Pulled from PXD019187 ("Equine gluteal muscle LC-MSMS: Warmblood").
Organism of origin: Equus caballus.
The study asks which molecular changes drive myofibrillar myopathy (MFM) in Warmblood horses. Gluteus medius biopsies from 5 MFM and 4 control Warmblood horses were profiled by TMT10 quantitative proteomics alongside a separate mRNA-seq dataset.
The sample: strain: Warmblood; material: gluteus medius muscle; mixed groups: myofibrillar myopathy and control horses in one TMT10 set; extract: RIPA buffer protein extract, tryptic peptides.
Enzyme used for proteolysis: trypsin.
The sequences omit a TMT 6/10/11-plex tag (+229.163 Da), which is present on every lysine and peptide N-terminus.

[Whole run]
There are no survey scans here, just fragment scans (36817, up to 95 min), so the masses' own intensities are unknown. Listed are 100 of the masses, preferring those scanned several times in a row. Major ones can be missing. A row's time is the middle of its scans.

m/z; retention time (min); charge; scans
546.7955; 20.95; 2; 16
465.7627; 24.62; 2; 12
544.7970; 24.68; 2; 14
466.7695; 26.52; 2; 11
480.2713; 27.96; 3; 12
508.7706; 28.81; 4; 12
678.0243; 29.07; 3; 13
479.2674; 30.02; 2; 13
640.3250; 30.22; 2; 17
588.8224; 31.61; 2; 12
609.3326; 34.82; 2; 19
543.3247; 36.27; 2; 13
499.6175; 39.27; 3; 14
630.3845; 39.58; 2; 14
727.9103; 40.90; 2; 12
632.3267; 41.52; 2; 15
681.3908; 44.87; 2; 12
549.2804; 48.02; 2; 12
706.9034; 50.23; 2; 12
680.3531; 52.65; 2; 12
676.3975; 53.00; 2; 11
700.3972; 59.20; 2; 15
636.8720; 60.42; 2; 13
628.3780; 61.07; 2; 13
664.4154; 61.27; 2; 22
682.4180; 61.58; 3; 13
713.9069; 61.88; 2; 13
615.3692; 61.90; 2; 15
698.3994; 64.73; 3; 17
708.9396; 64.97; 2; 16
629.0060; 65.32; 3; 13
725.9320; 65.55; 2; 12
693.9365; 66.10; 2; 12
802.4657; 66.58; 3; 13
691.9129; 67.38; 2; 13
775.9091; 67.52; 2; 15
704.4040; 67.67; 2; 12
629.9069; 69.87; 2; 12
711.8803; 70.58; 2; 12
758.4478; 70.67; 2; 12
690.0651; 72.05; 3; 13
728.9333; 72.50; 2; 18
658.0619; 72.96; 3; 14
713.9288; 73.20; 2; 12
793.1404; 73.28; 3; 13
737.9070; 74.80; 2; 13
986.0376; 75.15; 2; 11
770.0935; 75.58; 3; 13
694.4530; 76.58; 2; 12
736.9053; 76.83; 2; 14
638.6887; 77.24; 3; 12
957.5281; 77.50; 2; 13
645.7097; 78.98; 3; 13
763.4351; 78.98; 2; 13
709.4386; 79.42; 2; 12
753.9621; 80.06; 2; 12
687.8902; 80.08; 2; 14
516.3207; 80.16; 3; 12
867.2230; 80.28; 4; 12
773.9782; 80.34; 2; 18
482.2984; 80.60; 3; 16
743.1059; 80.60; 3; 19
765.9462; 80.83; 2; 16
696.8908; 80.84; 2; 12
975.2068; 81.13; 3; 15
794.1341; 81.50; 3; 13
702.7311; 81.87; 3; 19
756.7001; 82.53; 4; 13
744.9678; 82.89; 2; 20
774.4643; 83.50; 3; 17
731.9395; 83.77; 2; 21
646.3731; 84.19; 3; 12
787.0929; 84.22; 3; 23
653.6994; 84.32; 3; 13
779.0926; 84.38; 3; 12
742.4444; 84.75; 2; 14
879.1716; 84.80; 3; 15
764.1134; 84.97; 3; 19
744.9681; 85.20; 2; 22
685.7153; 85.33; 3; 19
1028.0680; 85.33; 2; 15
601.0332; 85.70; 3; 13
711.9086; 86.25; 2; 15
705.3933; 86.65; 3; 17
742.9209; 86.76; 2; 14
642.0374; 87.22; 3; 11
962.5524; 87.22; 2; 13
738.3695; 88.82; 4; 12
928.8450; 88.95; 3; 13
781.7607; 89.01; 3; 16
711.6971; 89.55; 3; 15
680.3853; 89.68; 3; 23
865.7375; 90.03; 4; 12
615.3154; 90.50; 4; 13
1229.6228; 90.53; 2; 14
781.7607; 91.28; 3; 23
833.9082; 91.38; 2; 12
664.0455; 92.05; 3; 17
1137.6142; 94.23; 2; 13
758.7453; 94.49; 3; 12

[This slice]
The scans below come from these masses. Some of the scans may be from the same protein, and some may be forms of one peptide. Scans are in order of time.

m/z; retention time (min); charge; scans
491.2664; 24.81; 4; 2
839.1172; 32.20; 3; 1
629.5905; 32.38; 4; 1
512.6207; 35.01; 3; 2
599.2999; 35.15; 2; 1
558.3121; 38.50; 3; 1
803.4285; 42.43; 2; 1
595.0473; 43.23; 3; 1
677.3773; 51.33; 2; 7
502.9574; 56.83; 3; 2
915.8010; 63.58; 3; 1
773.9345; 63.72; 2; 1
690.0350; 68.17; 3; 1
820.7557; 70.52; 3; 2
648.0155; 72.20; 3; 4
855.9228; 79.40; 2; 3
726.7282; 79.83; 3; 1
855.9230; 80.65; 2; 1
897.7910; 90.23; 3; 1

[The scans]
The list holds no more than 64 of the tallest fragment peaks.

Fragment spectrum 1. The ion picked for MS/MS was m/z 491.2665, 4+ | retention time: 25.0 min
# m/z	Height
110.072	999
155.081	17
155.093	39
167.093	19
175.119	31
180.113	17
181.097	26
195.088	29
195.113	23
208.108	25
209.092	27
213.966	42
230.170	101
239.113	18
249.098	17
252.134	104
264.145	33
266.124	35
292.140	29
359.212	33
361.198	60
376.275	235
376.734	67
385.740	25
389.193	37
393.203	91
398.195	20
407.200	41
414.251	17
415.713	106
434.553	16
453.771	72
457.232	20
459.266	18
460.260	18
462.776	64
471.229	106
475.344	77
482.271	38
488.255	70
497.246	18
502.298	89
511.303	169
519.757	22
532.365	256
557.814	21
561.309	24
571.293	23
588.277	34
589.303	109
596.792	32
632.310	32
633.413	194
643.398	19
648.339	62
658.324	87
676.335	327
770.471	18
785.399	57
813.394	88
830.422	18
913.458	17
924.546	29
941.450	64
Candidate peptides:
1. EETSHQPPGHTGVK (prob. 0.99)
Peak identities:
m/z 110.072: imm. H
m/z 676.335: b4
m/z 532.365: y3
m/z 376.275: y1
m/z 633.413: y4
m/z 511.303: y8²⁺
m/z 589.303: b3
m/z 471.229: b6²⁺
m/z 252.134: PPG internal
m/z 230.170: intact tag
m/z 502.298: y8-H2O²⁺
m/z 813.394: b5
m/z 658.324: b4-H2O
m/z 475.344: y2
m/z 453.771: y7-H2O²⁺
m/z 488.255: b2
m/z 376.734: y5-H2O²⁺
m/z 941.450: b6
m/z 462.776: y7²⁺
m/z 648.339: a4
m/z 785.399: a5
m/z 407.200: b5²⁺
m/z 389.193: PPGH internal
m/z 266.124: HQ internal
m/z 588.277: b9-NH3²⁺
m/z 359.212: b1
m/z 596.792: b9²⁺
m/z 195.088: GH internal
m/z 292.140: PGH internal
m/z 924.546: y7
m/z 385.740: y5²⁺
m/z 561.309: a3
m/z 571.293: b3-H2O
m/z 195.113: PP internal
m/z 519.757: b7²⁺
m/z 398.195: b5-H2O²⁺
m/z 167.093: GH-CO internal
m/z 239.113: HT internal
m/z 460.260: a2
m/z 770.471: y5
m/z 414.251: y6²⁺
m/z 913.458: a6
m/z 155.081: PG internal

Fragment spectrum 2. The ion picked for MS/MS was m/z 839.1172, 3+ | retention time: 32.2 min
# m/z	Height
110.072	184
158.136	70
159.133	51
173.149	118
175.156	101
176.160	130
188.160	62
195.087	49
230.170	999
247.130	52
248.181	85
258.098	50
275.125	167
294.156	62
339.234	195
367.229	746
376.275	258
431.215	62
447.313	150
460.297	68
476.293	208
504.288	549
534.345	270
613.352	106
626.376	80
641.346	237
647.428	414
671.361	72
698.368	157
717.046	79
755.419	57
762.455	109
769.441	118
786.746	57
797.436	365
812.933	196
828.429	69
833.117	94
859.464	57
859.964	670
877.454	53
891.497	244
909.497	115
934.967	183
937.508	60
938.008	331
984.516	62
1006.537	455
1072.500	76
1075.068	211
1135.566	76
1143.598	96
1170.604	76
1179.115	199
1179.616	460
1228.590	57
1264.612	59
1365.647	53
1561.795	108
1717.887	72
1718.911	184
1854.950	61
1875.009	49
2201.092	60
Candidate peptides:
1. HHHGVPKEEDEDISAK (prob. 0.99)
Peak identities:
m/z 230.170: intact tag
m/z 367.229: b1
m/z 859.964: y11²⁺
m/z 504.288: b2
m/z 647.428: y4
m/z 797.436: b5
m/z 938.008: y13²⁺
m/z 534.345: y3
m/z 376.275: y1
m/z 891.497: y6
m/z 641.346: b3
m/z 1075.068: y15²⁺
m/z 476.293: a2
m/z 812.933: b10²⁺
m/z 339.234: a1
m/z 1718.911: y11
m/z 110.072: imm. H
m/z 934.967: b12²⁺
m/z 275.125: HH internal
m/z 698.368: b4
m/z 447.313: y2
m/z 769.441: a5
m/z 909.497: y12²⁺
m/z 762.455: y5
m/z 613.352: a3
m/z 833.117: precursor-H2O³⁺
m/z 626.376: b7²⁺
m/z 717.046: y15³⁺
m/z 1135.566: y8
m/z 671.361: y14³⁺
m/z 828.429: PKEED internal
m/z 294.156: HGV internal
m/z 431.215: HHGV internal
m/z 1264.612: y9
m/z 755.419: b9²⁺
m/z 877.454: b11²⁺
m/z 247.130: HH-CO internal
m/z 1875.009: y13
m/z 195.087: HG internal

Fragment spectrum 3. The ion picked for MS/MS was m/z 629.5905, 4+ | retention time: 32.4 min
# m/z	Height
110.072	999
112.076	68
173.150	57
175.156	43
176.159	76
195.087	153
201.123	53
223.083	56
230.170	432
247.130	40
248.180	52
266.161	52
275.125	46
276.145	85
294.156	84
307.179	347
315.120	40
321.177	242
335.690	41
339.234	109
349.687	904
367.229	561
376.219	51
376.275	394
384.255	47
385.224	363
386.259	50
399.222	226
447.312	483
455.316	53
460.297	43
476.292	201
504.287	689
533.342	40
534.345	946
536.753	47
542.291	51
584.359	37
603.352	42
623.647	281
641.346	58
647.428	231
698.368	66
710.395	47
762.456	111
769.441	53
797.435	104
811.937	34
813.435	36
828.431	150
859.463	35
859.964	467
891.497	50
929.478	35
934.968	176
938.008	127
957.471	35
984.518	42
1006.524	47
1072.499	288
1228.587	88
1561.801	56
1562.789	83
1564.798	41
Same neutral mass as scan 2, at another charge and at about the same time. Recurring here: that scan's y1, y2, y3, y4, y5, y6, y11²⁺ and y13²⁺.
Candidate peptides:
1. HHHGVPKEEDEDISAK (prob. 0.99)
Peak identities:
m/z 110.072: imm. H
m/z 534.345: y3
m/z 349.687: b4²⁺
m/z 504.287: b2
m/z 367.229: b1
m/z 447.312: y2
m/z 859.964: y11²⁺
m/z 230.170: intact tag
m/z 376.275: y1
m/z 623.647: b12³⁺
m/z 321.177: b3²⁺
m/z 647.428: y4
m/z 399.222: b5²⁺
m/z 476.292: a2
m/z 934.968: b12²⁺
m/z 195.087: HG internal
m/z 828.431: PKEED internal
m/z 938.008: y13²⁺
m/z 762.456: y5
m/z 339.234: a1
m/z 797.435: b5
m/z 294.156: HGV internal
m/z 698.368: b4
m/z 641.346: b3
m/z 769.441: a5
m/z 201.123: IS internal
m/z 455.316: PK internal
m/z 542.291: b10³⁺
m/z 891.497: y6
m/z 1006.524: y7
m/z 275.125: HH internal
m/z 247.130: HH-CO internal
m/z 584.359: PKE internal
m/z 957.471: PKEEDE internal

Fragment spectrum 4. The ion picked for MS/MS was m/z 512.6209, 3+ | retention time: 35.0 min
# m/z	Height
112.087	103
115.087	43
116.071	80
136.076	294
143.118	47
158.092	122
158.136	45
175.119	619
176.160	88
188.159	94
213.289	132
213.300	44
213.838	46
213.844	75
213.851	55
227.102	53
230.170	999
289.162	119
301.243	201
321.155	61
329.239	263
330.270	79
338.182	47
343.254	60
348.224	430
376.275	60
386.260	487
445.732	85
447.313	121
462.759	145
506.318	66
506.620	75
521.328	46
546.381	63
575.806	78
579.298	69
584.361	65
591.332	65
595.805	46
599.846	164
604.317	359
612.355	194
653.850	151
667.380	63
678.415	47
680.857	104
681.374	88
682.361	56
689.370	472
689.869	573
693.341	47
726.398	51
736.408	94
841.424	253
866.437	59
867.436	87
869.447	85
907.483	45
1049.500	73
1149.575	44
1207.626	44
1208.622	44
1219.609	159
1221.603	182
Candidate peptides:
1. VGPENDKYR (prob. 0.99)
Peak identities:
m/z 230.170: intact tag
m/z 175.119: y1
m/z 386.260: b2
m/z 348.224: y3²⁺
m/z 604.317: y8²⁺
m/z 136.076: imm. Y
m/z 329.239: b1
m/z 841.424: b6
m/z 301.243: a1
m/z 612.355: b4
m/z 599.846: b7²⁺
m/z 462.759: y5²⁺
m/z 158.092: y1-NH3
m/z 112.087: imm. R-NH3
m/z 681.374: b8²⁺
m/z 575.806: y7²⁺
m/z 506.620: precursor-H2O³⁺
m/z 591.332: b7-NH3²⁺
m/z 584.361: a4
m/z 321.155: y2-NH3
m/z 227.102: PE internal
m/z 726.398: b5
m/z 338.182: y2
m/z 678.415: y3-NH3
m/z 521.328: KY internal
m/z 595.805: y8-NH3²⁺
m/z 907.483: y5-NH3
m/z 1208.622: y8 isotope
m/z 1207.626: y8

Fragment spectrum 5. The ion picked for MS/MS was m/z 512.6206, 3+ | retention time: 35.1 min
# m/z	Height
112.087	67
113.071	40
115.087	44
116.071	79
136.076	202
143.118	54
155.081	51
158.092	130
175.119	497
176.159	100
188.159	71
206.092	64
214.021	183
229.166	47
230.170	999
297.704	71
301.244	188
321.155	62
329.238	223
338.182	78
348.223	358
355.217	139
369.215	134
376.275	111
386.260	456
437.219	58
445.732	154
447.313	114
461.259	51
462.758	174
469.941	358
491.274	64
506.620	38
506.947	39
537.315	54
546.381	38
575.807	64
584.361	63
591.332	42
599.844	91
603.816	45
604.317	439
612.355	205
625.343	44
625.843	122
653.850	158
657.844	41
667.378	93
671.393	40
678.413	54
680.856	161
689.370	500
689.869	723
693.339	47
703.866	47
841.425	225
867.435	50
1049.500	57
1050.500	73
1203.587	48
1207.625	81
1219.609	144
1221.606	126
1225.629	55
Same precursor as scan 4 and at about the same time. Shared peaks include scan 4's b7²⁺, y1, y2, y3²⁺, y5²⁺, y7²⁺, y8 and y8²⁺.
Candidate peptides:
1. VGPENDKYR (prob. 0.99)
Peak identities:
m/z 230.170: intact tag
m/z 175.119: y1
m/z 386.260: b2
m/z 604.317: y8²⁺
m/z 348.223: y3²⁺
m/z 841.425: b6
m/z 329.238: b1
m/z 612.355: b4
m/z 136.076: imm. Y
m/z 301.244: a1
m/z 462.758: y5²⁺
m/z 158.092: y1-NH3
m/z 599.844: b7²⁺
m/z 1207.625: y8
m/z 338.182: y2
m/z 112.087: imm. R-NH3
m/z 575.807: y7²⁺
m/z 584.361: a4
m/z 321.155: y2-NH3
m/z 678.413: y3-NH3
m/z 591.332: b7-NH3²⁺
m/z 506.947: precursor-NH3³⁺
m/z 506.620: precursor-H2O³⁺

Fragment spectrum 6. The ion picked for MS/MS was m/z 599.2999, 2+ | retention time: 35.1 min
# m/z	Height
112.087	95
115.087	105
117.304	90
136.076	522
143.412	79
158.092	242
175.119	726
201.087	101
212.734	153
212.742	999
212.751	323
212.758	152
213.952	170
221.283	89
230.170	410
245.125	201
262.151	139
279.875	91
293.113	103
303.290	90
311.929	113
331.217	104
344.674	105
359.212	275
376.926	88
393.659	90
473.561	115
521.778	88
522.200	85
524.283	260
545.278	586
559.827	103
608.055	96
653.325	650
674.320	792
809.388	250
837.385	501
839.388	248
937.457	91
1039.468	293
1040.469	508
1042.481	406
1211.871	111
Candidate peptides:
1. EADEYVSR (prob. 0.99)
Peak identities:
m/z 674.320: b4
m/z 175.119: y1
m/z 653.325: y5
m/z 545.278: b3
m/z 136.076: imm. Y
m/z 837.385: b5
m/z 230.170: intact tag
m/z 359.212: b1
m/z 524.283: y4
m/z 809.388: a5
m/z 839.388: y7
m/z 158.092: y1-NH3
m/z 245.125: y2-NH3
m/z 262.151: y2
m/z 331.217: a1
m/z 293.113: EY internal
m/z 112.087: imm. R-NH3

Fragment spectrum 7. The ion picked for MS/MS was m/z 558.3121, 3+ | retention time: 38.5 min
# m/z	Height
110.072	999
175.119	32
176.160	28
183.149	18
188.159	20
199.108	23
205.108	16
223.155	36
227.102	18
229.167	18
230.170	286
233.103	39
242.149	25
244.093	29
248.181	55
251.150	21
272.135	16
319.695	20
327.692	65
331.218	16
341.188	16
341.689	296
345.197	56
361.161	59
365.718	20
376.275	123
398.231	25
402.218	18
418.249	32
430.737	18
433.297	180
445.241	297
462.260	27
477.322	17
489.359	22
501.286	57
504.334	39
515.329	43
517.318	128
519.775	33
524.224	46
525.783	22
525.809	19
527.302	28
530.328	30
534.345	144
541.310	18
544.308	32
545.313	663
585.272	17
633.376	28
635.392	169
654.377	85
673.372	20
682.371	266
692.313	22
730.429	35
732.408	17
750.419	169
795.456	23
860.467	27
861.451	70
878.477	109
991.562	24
Candidate peptides:
1. DTVHIQDTTGK (prob. 0.99)
Peak identities:
m/z 110.072: imm. H
m/z 545.313: b3
m/z 341.689: b4²⁺
m/z 230.170: intact tag
m/z 682.371: b4
m/z 433.297: y2
m/z 750.419: y5
m/z 635.392: y4
m/z 534.345: y3
m/z 517.318: a3
m/z 376.275: y1
m/z 878.477: y6
m/z 654.377: a4
m/z 861.451: y6-NH3
m/z 345.197: b1
m/z 223.155: HI-CO internal
m/z 519.775: b7²⁺
m/z 418.249: a2
m/z 244.093: QD internal
m/z 527.302: b3-H2O
m/z 860.467: y6-H2O
m/z 462.260: b6²⁺
m/z 398.231: b5²⁺
m/z 242.149: IQ internal
m/z 991.562: y7
m/z 795.456: b5
m/z 251.150: HI internal
m/z 430.737: y6-H2O²⁺
m/z 732.408: y5-H2O

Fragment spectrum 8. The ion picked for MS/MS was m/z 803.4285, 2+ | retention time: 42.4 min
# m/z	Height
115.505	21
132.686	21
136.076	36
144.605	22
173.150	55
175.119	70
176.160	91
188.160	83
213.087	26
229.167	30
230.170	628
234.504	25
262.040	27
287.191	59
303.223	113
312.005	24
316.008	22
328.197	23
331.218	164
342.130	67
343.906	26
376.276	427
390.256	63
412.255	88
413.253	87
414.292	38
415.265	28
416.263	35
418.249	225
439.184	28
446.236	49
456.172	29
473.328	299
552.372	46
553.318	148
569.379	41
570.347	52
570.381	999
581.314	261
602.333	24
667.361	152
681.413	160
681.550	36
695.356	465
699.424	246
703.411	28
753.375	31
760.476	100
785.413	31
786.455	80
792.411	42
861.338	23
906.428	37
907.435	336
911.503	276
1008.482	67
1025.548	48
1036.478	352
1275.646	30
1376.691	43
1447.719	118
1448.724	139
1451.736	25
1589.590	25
Candidate peptides:
1. TSYNPDEPPK (prob. 0.99)
Peak identities:
m/z 570.381: y3
m/z 230.170: intact tag
m/z 695.356: b4
m/z 376.276: y1
m/z 1036.478: b7
m/z 907.435: b6
m/z 473.328: y2
m/z 911.503: y6
m/z 581.314: b3
m/z 699.424: y4
m/z 418.249: b2
m/z 331.218: b1
m/z 681.413: y4-H2O
m/z 667.361: a4
m/z 553.318: a3
m/z 303.223: a1
m/z 342.130: PDE internal
m/z 1008.482: a7
m/z 390.256: a2
m/z 1025.548: y7
m/z 552.372: y3-H2O
m/z 792.411: b5
m/z 136.076: imm. Y
m/z 1275.646: y9
m/z 456.172: NPDE internal
m/z 439.184: PDEP internal
m/z 213.087: PD internal

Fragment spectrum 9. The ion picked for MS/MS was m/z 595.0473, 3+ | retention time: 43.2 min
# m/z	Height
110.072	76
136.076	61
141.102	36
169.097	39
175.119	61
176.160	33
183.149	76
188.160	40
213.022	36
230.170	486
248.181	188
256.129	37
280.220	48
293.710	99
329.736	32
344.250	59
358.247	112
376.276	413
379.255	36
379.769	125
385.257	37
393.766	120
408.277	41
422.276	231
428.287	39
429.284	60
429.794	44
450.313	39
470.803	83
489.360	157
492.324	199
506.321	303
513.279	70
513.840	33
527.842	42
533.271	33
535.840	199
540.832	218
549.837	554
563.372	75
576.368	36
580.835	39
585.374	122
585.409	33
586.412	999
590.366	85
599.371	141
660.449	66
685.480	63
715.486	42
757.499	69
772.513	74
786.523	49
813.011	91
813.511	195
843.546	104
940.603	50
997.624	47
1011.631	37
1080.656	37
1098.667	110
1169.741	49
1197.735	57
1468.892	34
Candidate peptides:
1. KQAGPASVPLK (prob. 0.99)
Peak identities:
m/z 586.412: y3
m/z 549.837: b7²⁺
m/z 230.170: intact tag
m/z 376.276: y1
m/z 506.321: b6²⁺
m/z 422.276: b4²⁺
m/z 540.832: b7-H2O²⁺
m/z 489.360: y2
m/z 599.371: b8²⁺
m/z 393.766: b3²⁺
m/z 358.247: b2²⁺
m/z 1098.667: b7
m/z 843.546: b4
m/z 293.710: y3²⁺
m/z 590.366: b8-H2O²⁺
m/z 470.803: b5²⁺
m/z 772.513: y5
m/z 685.480: y4
m/z 1197.735: b8
m/z 940.603: b5
m/z 1169.741: a8
m/z 786.523: b3
m/z 997.624: y8
m/z 715.486: b2
m/z 169.097: PA internal
m/z 385.257: b3-NH3²⁺
m/z 1011.631: b6
m/z 256.129: PAS internal
m/z 1080.656: b7-H2O
m/z 141.102: PA-CO internal

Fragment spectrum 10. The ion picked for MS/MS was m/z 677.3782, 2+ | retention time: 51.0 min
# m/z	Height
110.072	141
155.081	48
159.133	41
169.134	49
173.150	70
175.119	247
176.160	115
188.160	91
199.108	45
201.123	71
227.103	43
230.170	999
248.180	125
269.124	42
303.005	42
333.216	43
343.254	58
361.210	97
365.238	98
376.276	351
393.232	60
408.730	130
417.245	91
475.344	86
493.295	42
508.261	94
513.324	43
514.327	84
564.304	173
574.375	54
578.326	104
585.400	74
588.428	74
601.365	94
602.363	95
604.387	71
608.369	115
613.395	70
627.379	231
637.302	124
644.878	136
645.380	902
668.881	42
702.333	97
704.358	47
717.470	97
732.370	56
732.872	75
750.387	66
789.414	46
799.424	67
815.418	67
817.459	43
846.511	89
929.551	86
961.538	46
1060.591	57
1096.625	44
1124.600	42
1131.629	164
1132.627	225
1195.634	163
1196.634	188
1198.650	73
Candidate peptides:
1. MM[Oxidation]EEIVK (prob. 0.80)
2. M[Oxidation]MEEIVK (prob. 0.10)
These differ only in where the modification sits.
Peak identities (first sequence):
m/z 230.170: intact tag
m/z 645.380: precursor-CH4SO²⁺
m/z 376.276: y1
m/z 702.333: b4-CH4SO
m/z 361.210: b1
m/z 717.470: y4
m/z 846.511: y5
m/z 929.551: y6-CH4SO
m/z 475.344: y2
m/z 588.428: y3
m/z 815.418: b5-CH4SO
m/z 333.216: a1

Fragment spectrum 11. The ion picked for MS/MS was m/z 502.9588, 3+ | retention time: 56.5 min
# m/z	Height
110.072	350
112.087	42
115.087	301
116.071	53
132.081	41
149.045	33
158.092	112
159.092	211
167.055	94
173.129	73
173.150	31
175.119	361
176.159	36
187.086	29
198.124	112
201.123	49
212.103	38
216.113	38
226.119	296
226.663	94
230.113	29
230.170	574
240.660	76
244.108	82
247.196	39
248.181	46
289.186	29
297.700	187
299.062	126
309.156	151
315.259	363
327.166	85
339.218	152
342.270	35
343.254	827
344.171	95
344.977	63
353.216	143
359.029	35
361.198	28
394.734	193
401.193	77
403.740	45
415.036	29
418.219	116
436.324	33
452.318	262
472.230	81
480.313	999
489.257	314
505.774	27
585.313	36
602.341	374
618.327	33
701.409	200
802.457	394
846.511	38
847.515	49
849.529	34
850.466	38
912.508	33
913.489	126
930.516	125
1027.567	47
Candidate peptides:
1. IHPQTVIAGWR (prob. 0.99)
Peak identities:
m/z 480.313: b2
m/z 343.254: b1
m/z 230.170: intact tag
m/z 802.457: y7
m/z 602.341: y5
m/z 315.259: a1
m/z 175.119: y1
m/z 110.072: imm. H
m/z 489.257: y4
m/z 226.119: PQ internal
m/z 452.318: a2
m/z 159.092: imm. W
m/z 701.409: y6
m/z 394.734: b5-H2O²⁺
m/z 309.156: PQT-H2O internal
m/z 353.216: b4²⁺
m/z 913.489: y8-NH3
m/z 930.516: y8
m/z 418.219: y3
m/z 158.092: y1-NH3
m/z 198.124: PQ-CO internal
m/z 344.171: y2-NH3
m/z 327.166: PQT internal
m/z 244.108: GW internal
m/z 472.230: y4-NH3
m/z 401.193: y3-NH3
m/z 240.660: b2²⁺
m/z 173.129: TV-CO internal
m/z 201.123: TV internal
m/z 1027.567: y9
m/z 403.740: b5²⁺
m/z 112.087: imm. R-NH3
m/z 212.103: QT-H2O internal
m/z 216.113: GW-CO internal
m/z 585.313: y5-NH3
m/z 912.508: y8-H2O
m/z 289.186: b3²⁺
m/z 230.113: QT internal
m/z 361.198: y2
m/z 505.774: y9-NH3²⁺

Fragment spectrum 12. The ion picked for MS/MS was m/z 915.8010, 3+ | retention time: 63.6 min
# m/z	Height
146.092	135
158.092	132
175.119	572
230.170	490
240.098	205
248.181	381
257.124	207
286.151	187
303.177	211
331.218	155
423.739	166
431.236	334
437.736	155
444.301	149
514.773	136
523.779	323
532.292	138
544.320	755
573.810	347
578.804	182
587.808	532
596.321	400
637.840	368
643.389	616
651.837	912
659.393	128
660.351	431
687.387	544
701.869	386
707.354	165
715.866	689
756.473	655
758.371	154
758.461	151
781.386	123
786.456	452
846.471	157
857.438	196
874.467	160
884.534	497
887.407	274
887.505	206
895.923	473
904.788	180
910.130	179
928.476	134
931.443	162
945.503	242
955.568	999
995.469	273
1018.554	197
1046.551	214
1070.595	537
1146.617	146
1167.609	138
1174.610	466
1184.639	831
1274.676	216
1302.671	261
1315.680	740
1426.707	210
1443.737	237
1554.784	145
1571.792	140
Candidate peptides:
1. EREMVATQQQMNDAQLVLQQR (prob. 0.98)
Peak identities:
m/z 955.568: y8
m/z 651.837: b9²⁺
m/z 1184.639: y10
m/z 544.320: y4
m/z 1315.680: y11
m/z 715.866: b10²⁺
m/z 756.473: y6
m/z 643.389: y5
m/z 175.119: y1
m/z 1070.595: y9
m/z 587.808: b8²⁺
m/z 884.534: y7
m/z 230.170: intact tag
m/z 895.923: b13²⁺
m/z 1174.610: b8
m/z 431.236: y3
m/z 523.779: b7²⁺
m/z 887.407: b13-NH3²⁺
m/z 995.469: b15²⁺
m/z 1302.671: b9
m/z 945.503: b6
m/z 1443.737: y12
m/z 1274.676: a9
m/z 1046.551: b7
m/z 303.177: y2
m/z 1426.707: y12-NH3
m/z 257.124: QQ internal
m/z 1018.554: a7
m/z 857.438: b5-NH3
m/z 286.151: y2-NH3
m/z 578.804: b8-H2O²⁺
m/z 910.130: precursor-NH3³⁺
m/z 707.354: b10-NH3²⁺
m/z 931.443: b14²⁺
m/z 874.467: b5
m/z 846.471: a5
m/z 437.736: b5²⁺
m/z 331.218: a1
m/z 758.371: b4-NH3
m/z 1146.617: a8
m/z 1571.792: y13
m/z 1167.609: y10-NH3
m/z 514.773: b7-H2O²⁺
m/z 928.476: b6-NH3
m/z 158.092: y1-NH3
m/z 781.386: b11²⁺

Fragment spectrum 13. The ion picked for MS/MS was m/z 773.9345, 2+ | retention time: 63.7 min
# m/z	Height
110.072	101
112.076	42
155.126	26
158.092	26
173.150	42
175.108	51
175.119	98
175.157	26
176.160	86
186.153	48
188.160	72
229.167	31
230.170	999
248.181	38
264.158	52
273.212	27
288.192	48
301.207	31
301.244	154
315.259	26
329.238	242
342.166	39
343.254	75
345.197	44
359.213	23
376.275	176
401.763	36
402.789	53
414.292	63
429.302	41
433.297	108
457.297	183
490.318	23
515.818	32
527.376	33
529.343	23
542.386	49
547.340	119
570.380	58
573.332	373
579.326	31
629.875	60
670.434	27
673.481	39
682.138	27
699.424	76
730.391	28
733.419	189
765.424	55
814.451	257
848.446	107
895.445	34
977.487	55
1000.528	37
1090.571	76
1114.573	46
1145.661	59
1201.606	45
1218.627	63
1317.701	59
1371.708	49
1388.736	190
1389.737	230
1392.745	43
Candidate peptides:
1. VQLEDWNGK (prob. 0.99)
Peak identities:
m/z 230.170: intact tag
m/z 814.451: b5
m/z 329.238: b1
m/z 733.419: y4
m/z 457.297: b2
m/z 376.275: y1
m/z 301.244: a1
m/z 547.340: y3
m/z 433.297: y2
m/z 848.446: y5
m/z 699.424: b4
m/z 1090.571: y7
m/z 1218.627: y8
m/z 570.380: b3
m/z 977.487: y6
m/z 765.424: precursor-NH3²⁺
m/z 542.386: a3
m/z 1114.573: b7
m/z 1201.606: y8-NH3
m/z 429.302: a2
m/z 1000.528: b6

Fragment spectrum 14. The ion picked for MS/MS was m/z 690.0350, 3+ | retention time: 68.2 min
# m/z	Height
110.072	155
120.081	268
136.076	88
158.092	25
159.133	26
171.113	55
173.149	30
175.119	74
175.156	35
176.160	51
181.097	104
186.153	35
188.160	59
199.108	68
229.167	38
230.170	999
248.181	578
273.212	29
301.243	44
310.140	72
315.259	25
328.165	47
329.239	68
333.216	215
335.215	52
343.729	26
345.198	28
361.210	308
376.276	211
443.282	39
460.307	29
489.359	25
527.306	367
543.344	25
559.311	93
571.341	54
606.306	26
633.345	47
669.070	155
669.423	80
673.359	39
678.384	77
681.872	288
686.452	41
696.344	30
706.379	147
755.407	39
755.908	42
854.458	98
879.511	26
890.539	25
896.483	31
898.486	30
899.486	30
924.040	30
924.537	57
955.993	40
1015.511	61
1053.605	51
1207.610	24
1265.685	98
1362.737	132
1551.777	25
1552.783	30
Candidate peptides:
1. MPTFPPDYGFPGRK (prob. 0.99)
Peak identities:
m/z 230.170: intact tag
m/z 527.306: y7²⁺
m/z 361.210: b1
m/z 681.872: y10²⁺
m/z 120.081: imm. F
m/z 333.216: a1
m/z 376.276: y1
m/z 706.379: b4
m/z 1362.737: y10
m/z 181.097: PT-H2O internal
m/z 854.458: y13²⁺
m/z 1265.685: y9
m/z 559.311: b3
m/z 136.076: imm. Y
m/z 669.423: y4-NH3
m/z 678.384: a4
m/z 310.140: PPD internal
m/z 199.108: PT internal
m/z 1015.511: b7
m/z 171.113: PT-CO internal
m/z 335.215: y4-NH3²⁺
m/z 1053.605: y7
m/z 633.345: y9²⁺
m/z 755.908: y11²⁺ isotope
m/z 686.452: y4
m/z 673.359: y10-NH3²⁺
m/z 755.407: y11²⁺
m/z 343.729: y4²⁺
m/z 890.539: y6

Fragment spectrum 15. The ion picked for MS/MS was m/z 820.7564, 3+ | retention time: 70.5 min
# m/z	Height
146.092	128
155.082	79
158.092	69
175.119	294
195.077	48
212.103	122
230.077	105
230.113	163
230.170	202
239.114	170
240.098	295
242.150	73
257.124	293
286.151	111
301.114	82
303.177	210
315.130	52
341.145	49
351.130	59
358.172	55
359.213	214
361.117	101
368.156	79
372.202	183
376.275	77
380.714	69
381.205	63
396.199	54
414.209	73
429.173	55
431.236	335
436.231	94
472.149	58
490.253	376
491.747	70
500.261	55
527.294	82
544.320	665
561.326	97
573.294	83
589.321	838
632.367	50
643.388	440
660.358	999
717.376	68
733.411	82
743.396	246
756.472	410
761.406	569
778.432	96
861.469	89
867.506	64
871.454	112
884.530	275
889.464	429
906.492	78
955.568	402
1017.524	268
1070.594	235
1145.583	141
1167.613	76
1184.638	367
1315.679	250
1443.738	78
Relative to scan 12, this peptide measures about 285.13 Da lighter. Recurring here: that scan's y5, y6, y7, y8, y9, y10, y11 and y12. Moved by the same mass: that scan's b5 to 589.321 (b3 here), b6 to 660.358 (b4 here), b7 to 761.406 (b5 here), b8 to 889.464 (b6 here), b9 to 1017.524 (b7 here).
Candidate peptides:
1. EMVATQQQMNDAQLVLQQR (prob. 0.99)
Peak identities:
m/z 660.358: b4
m/z 589.321: b3
m/z 544.320: y4
m/z 761.406: b5
m/z 643.388: y5
m/z 889.464: b6
m/z 756.472: y6
m/z 955.568: y8
m/z 490.253: b2
m/z 1184.638: y10
m/z 431.236: y3
m/z 175.119: y1
m/z 257.124: QQ internal
m/z 884.530: y7
m/z 1017.524: b7
m/z 1315.679: y11
m/z 743.396: b5-H2O
m/z 1070.594: y9
m/z 359.213: b1
m/z 303.177: y2
m/z 230.170: intact tag
m/z 230.113: TQ internal
m/z 1145.583: b8
m/z 212.103: TQ-H2O internal
m/z 871.454: b6-H2O
m/z 286.151: y2-NH3
m/z 230.077: ND internal
m/z 361.117: MND internal
m/z 561.326: a3
m/z 861.469: a6
m/z 301.114: NDA internal
m/z 527.294: y4-NH3
m/z 733.411: a5
m/z 1443.738: y12
m/z 1167.613: y10-NH3
m/z 414.209: y3-NH3
m/z 242.150: QL internal
m/z 158.092: y1-NH3
m/z 867.506: y7-NH3
m/z 358.172: TQQ internal
m/z 429.173: NDAQ internal
m/z 315.130: DAQ internal
m/z 632.367: a4

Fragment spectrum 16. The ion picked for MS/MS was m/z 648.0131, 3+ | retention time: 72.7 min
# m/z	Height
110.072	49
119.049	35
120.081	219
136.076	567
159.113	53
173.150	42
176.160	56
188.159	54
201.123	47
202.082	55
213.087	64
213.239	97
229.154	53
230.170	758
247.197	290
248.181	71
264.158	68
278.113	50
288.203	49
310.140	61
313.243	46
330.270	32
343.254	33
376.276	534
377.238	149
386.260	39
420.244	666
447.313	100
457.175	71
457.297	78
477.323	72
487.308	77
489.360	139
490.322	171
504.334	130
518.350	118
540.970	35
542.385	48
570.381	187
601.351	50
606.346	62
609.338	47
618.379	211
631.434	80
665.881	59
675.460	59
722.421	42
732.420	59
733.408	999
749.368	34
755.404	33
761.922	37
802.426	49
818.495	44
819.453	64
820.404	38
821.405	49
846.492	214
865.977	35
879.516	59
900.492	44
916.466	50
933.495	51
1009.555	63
Candidate peptides:
1. FLQDIYNSNNQK (prob. 0.99)
Peak identities:
m/z 733.408: b4
m/z 230.170: intact tag
m/z 136.076: imm. Y
m/z 376.276: y1
m/z 120.081: imm. F
m/z 846.492: b5
m/z 618.379: b3
m/z 490.322: b2
m/z 377.238: b1
m/z 504.334: y2
m/z 487.308: y2-NH3
m/z 819.453: y5
m/z 1009.555: b6
m/z 732.420: y4
m/z 202.082: NS internal
m/z 933.495: y6
m/z 601.351: b3-NH3
m/z 278.113: YN internal
m/z 916.466: y6-NH3
m/z 802.426: y5-NH3
m/z 818.495: a5

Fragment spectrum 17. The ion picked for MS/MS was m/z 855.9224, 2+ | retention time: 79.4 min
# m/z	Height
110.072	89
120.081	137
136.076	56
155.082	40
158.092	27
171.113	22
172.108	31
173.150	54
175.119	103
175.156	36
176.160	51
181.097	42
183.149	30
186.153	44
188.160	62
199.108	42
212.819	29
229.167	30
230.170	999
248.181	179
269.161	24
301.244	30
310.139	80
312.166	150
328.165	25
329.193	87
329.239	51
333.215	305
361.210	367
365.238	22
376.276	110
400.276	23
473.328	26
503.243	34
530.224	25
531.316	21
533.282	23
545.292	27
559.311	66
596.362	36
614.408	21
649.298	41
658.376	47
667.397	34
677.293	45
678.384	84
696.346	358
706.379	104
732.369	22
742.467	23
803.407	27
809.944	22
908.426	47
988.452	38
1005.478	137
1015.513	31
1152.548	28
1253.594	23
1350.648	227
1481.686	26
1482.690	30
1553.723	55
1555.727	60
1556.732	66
Compared with scan 14, the neutral mass is about 357.25 Da lighter. The peaks in common include that scan's b1, b3, b4 and b7. Shifted by that mass: scan 14's y4 to 329.193 (y3 here), y6 to 533.282 (y5 here), y7 to 696.346 (y6 here), y9 to 908.426 (y8 here), y10 to 1005.478 (y9 here).
Candidate peptides:
1. MPTFPPDYGFPGR (prob. 0.99)
Peak identities:
m/z 230.170: intact tag
m/z 361.210: b1
m/z 696.346: y6
m/z 333.215: a1
m/z 1350.648: y12
m/z 312.166: y3-NH3
m/z 1005.478: y9
m/z 120.081: imm. F
m/z 706.379: b4
m/z 175.119: y1
m/z 329.193: y3
m/z 678.384: a4
m/z 310.139: PPD internal
m/z 559.311: b3
m/z 136.076: imm. Y
m/z 908.426: y8
m/z 677.293: PPDYGF internal
m/z 199.108: PT internal
m/z 181.097: PT-H2O internal
m/z 155.082: PG internal
m/z 988.452: y9-NH3
m/z 503.243: y9²⁺
m/z 1015.513: b7
m/z 1152.548: y10
m/z 158.092: y1-NH3
m/z 530.224: PPDYG internal
m/z 533.282: y5
m/z 1253.594: y11
m/z 171.113: PT-CO internal
m/z 531.316: a3

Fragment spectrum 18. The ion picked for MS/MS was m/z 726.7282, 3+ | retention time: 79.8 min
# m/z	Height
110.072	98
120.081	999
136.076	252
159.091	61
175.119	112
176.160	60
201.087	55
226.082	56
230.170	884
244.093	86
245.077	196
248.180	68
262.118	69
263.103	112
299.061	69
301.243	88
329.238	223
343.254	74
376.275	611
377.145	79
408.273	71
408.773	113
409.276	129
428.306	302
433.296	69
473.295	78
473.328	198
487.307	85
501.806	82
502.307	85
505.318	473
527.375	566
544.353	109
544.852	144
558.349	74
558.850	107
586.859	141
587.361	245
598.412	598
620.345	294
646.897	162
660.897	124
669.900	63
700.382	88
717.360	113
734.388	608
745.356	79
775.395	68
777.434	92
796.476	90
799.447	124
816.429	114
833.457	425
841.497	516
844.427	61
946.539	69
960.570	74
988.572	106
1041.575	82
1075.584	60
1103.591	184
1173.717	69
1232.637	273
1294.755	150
Candidate peptides:
1. VVVAENFDEIVNDEK (prob. 0.99)
Peak identities:
m/z 120.081: imm. F
m/z 230.170: intact tag
m/z 376.275: y1
m/z 734.388: y4
m/z 598.412: b4
m/z 527.375: b3
m/z 841.497: b6
m/z 505.318: y2
m/z 833.457: y5
m/z 428.306: b2
m/z 620.345: y3
m/z 1232.637: b9
m/z 329.238: b1
m/z 245.077: DE internal
m/z 1103.591: b8
m/z 816.429: y5-NH3
m/z 717.360: y4-NH3
m/z 263.103: FD internal
m/z 988.572: b7
m/z 301.243: a1
m/z 244.093: EN internal
m/z 487.307: y2-H2O
m/z 377.145: NFD internal
m/z 960.570: a7
m/z 946.539: y6
m/z 262.118: NF internal
m/z 1075.584: y7
m/z 226.082: EN-H2O internal
m/z 201.087: AE internal

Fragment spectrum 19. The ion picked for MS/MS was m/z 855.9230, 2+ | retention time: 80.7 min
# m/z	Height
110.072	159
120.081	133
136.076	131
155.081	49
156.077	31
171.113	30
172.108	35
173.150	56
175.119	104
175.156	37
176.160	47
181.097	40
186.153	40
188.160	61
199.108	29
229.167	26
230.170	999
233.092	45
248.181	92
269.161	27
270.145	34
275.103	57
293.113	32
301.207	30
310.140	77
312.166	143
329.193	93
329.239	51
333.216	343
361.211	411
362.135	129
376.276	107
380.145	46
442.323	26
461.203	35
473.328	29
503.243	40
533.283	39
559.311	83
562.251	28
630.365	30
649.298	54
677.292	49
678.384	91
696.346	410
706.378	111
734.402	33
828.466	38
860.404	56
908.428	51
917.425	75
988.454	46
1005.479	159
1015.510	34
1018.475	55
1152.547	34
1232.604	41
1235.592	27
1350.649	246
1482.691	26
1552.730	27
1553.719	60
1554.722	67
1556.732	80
The same precursor as scan 17. Recurring here: that scan's y3, y5, y6, y8, y9, y9²⁺, y10 and y12.
Candidate peptides:
1. MPTFPPDYGFPGR (prob. 0.99)
Peak identities:
m/z 230.170: intact tag
m/z 361.211: b1
m/z 696.346: y6
m/z 333.216: a1
m/z 1350.649: y12
m/z 1005.479: y9
m/z 312.166: y3-NH3
m/z 120.081: imm. F
m/z 136.076: imm. Y
m/z 706.378: b4
m/z 175.119: y1
m/z 329.193: y3
m/z 678.384: a4
m/z 559.311: b3
m/z 310.140: PPD internal
m/z 908.428: y8
m/z 677.292: PPDYGF internal
m/z 155.081: PG internal
m/z 988.454: y9-NH3
m/z 181.097: PT-H2O internal
m/z 503.243: y9²⁺
m/z 533.283: y5
m/z 1152.547: y10
m/z 1015.510: b7
m/z 171.113: PT-CO internal
m/z 199.108: PT internal
m/z 1235.592: b9

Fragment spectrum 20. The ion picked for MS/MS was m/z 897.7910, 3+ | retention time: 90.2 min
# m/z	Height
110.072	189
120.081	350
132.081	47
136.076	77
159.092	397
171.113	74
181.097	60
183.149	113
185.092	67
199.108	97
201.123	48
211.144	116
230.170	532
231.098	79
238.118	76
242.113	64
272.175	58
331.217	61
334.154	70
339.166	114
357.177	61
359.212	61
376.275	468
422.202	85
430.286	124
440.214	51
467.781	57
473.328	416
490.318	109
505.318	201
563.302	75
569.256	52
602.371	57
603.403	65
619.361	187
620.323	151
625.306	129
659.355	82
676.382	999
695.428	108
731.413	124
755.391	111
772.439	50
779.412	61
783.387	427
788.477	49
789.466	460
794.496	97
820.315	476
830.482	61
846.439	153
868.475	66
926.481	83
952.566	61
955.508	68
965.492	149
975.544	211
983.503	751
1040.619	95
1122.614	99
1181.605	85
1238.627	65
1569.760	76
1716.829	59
Candidate peptides:
1. EGFGYLSPTGTTEFWLGNEK (prob. 0.99)
Peak identities:
m/z 676.382: y4
m/z 983.503: b7
m/z 230.170: intact tag
m/z 376.275: y1
m/z 789.466: y5
m/z 783.387: b5
m/z 159.092: imm. W
m/z 120.081: imm. F
m/z 975.544: y6
m/z 505.318: y2
m/z 619.361: y3
m/z 620.323: b4
m/z 965.492: b7-H2O
m/z 755.391: a5
m/z 1122.614: y7
m/z 199.108: PT internal
m/z 1181.605: b9
m/z 659.355: y4-NH3
m/z 231.098: TE internal
m/z 136.076: imm. Y
m/z 1569.760: b13
m/z 563.302: b3
m/z 171.113: LG internal
m/z 334.154: FW internal
m/z 955.508: a7
m/z 185.092: SP internal
m/z 1238.627: b10
m/z 357.177: PTGT internal
m/z 359.212: b1
m/z 331.217: a1
m/z 181.097: PT-H2O internal
m/z 1716.829: b14
m/z 772.439: y5-NH3
m/z 201.123: LS internal

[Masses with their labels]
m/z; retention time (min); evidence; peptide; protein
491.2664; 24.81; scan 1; EETSHQPPGHTGVK; HRC
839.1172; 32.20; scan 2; HHHGVPKEEDEDISAK; HRC
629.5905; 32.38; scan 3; HHHGVPKEEDEDISAK; HRC
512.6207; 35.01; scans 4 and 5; VGPENDKYR; FGG
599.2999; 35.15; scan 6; EADEYVSR; HRC
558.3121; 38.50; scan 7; DTVHIQDTTGK; FGG
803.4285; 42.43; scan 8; TSYNPDEPPK; FGG
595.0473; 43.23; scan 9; KQAGPASVPLK; PDIA3
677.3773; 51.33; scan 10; MM[Oxidation]EEIVK (site uncertain); FGG
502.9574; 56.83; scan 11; IHPQTVIAGWR; CCT2
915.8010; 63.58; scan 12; EREMVATQQQMNDAQLVLQQR; NDUFB7
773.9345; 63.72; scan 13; VQLEDWNGK; FGG
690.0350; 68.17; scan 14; MPTFPPDYGFPGRK; NDUFB7
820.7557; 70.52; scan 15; EMVATQQQMNDAQLVLQQR; NDUFB7
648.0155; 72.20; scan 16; FLQDIYNSNNQK; FGG
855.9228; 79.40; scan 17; MPTFPPDYGFPGR; NDUFB7
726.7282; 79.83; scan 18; VVVAENFDEIVNDEK; PDIA3
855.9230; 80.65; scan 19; MPTFPPDYGFPGR; NDUFB7
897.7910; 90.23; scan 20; EGFGYLSPTGTTEFWLGNEK; FGG

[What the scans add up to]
- Scans 1, 2, 3 and 6: 3 peptides of Histidine rich calcium binding protein (HRC, A0A9L0SB29). These scans cover residues 90-97, 412-427 and 453-466 of its 708 residues.
- Scans 4, 5, 7, 8, 10, 13, 16 and 20: 7 peptides of Fibrinogen gamma chain (FGG, F6W2Y1). These scans cover residues 92-101, 115-121, 135-146, 167-177, 246-265, 281-289 and 300-308 of its 444 residues.
- Scans 9 and 18: 2 peptides of Protein disulfide-isomerase (PDIA3, A0A9L0SBW6). These scans cover residues 130-140 and 387-401 of its 512 residues.
- Scans 12, 14, 15, 17 and 19: 4 peptides of NADH dehydrogenase [ubiquinone] 1 beta subcomplex subunit 7 (NDUFB7, F6QMH7). These scans cover residues 22-56 of its 137 residues.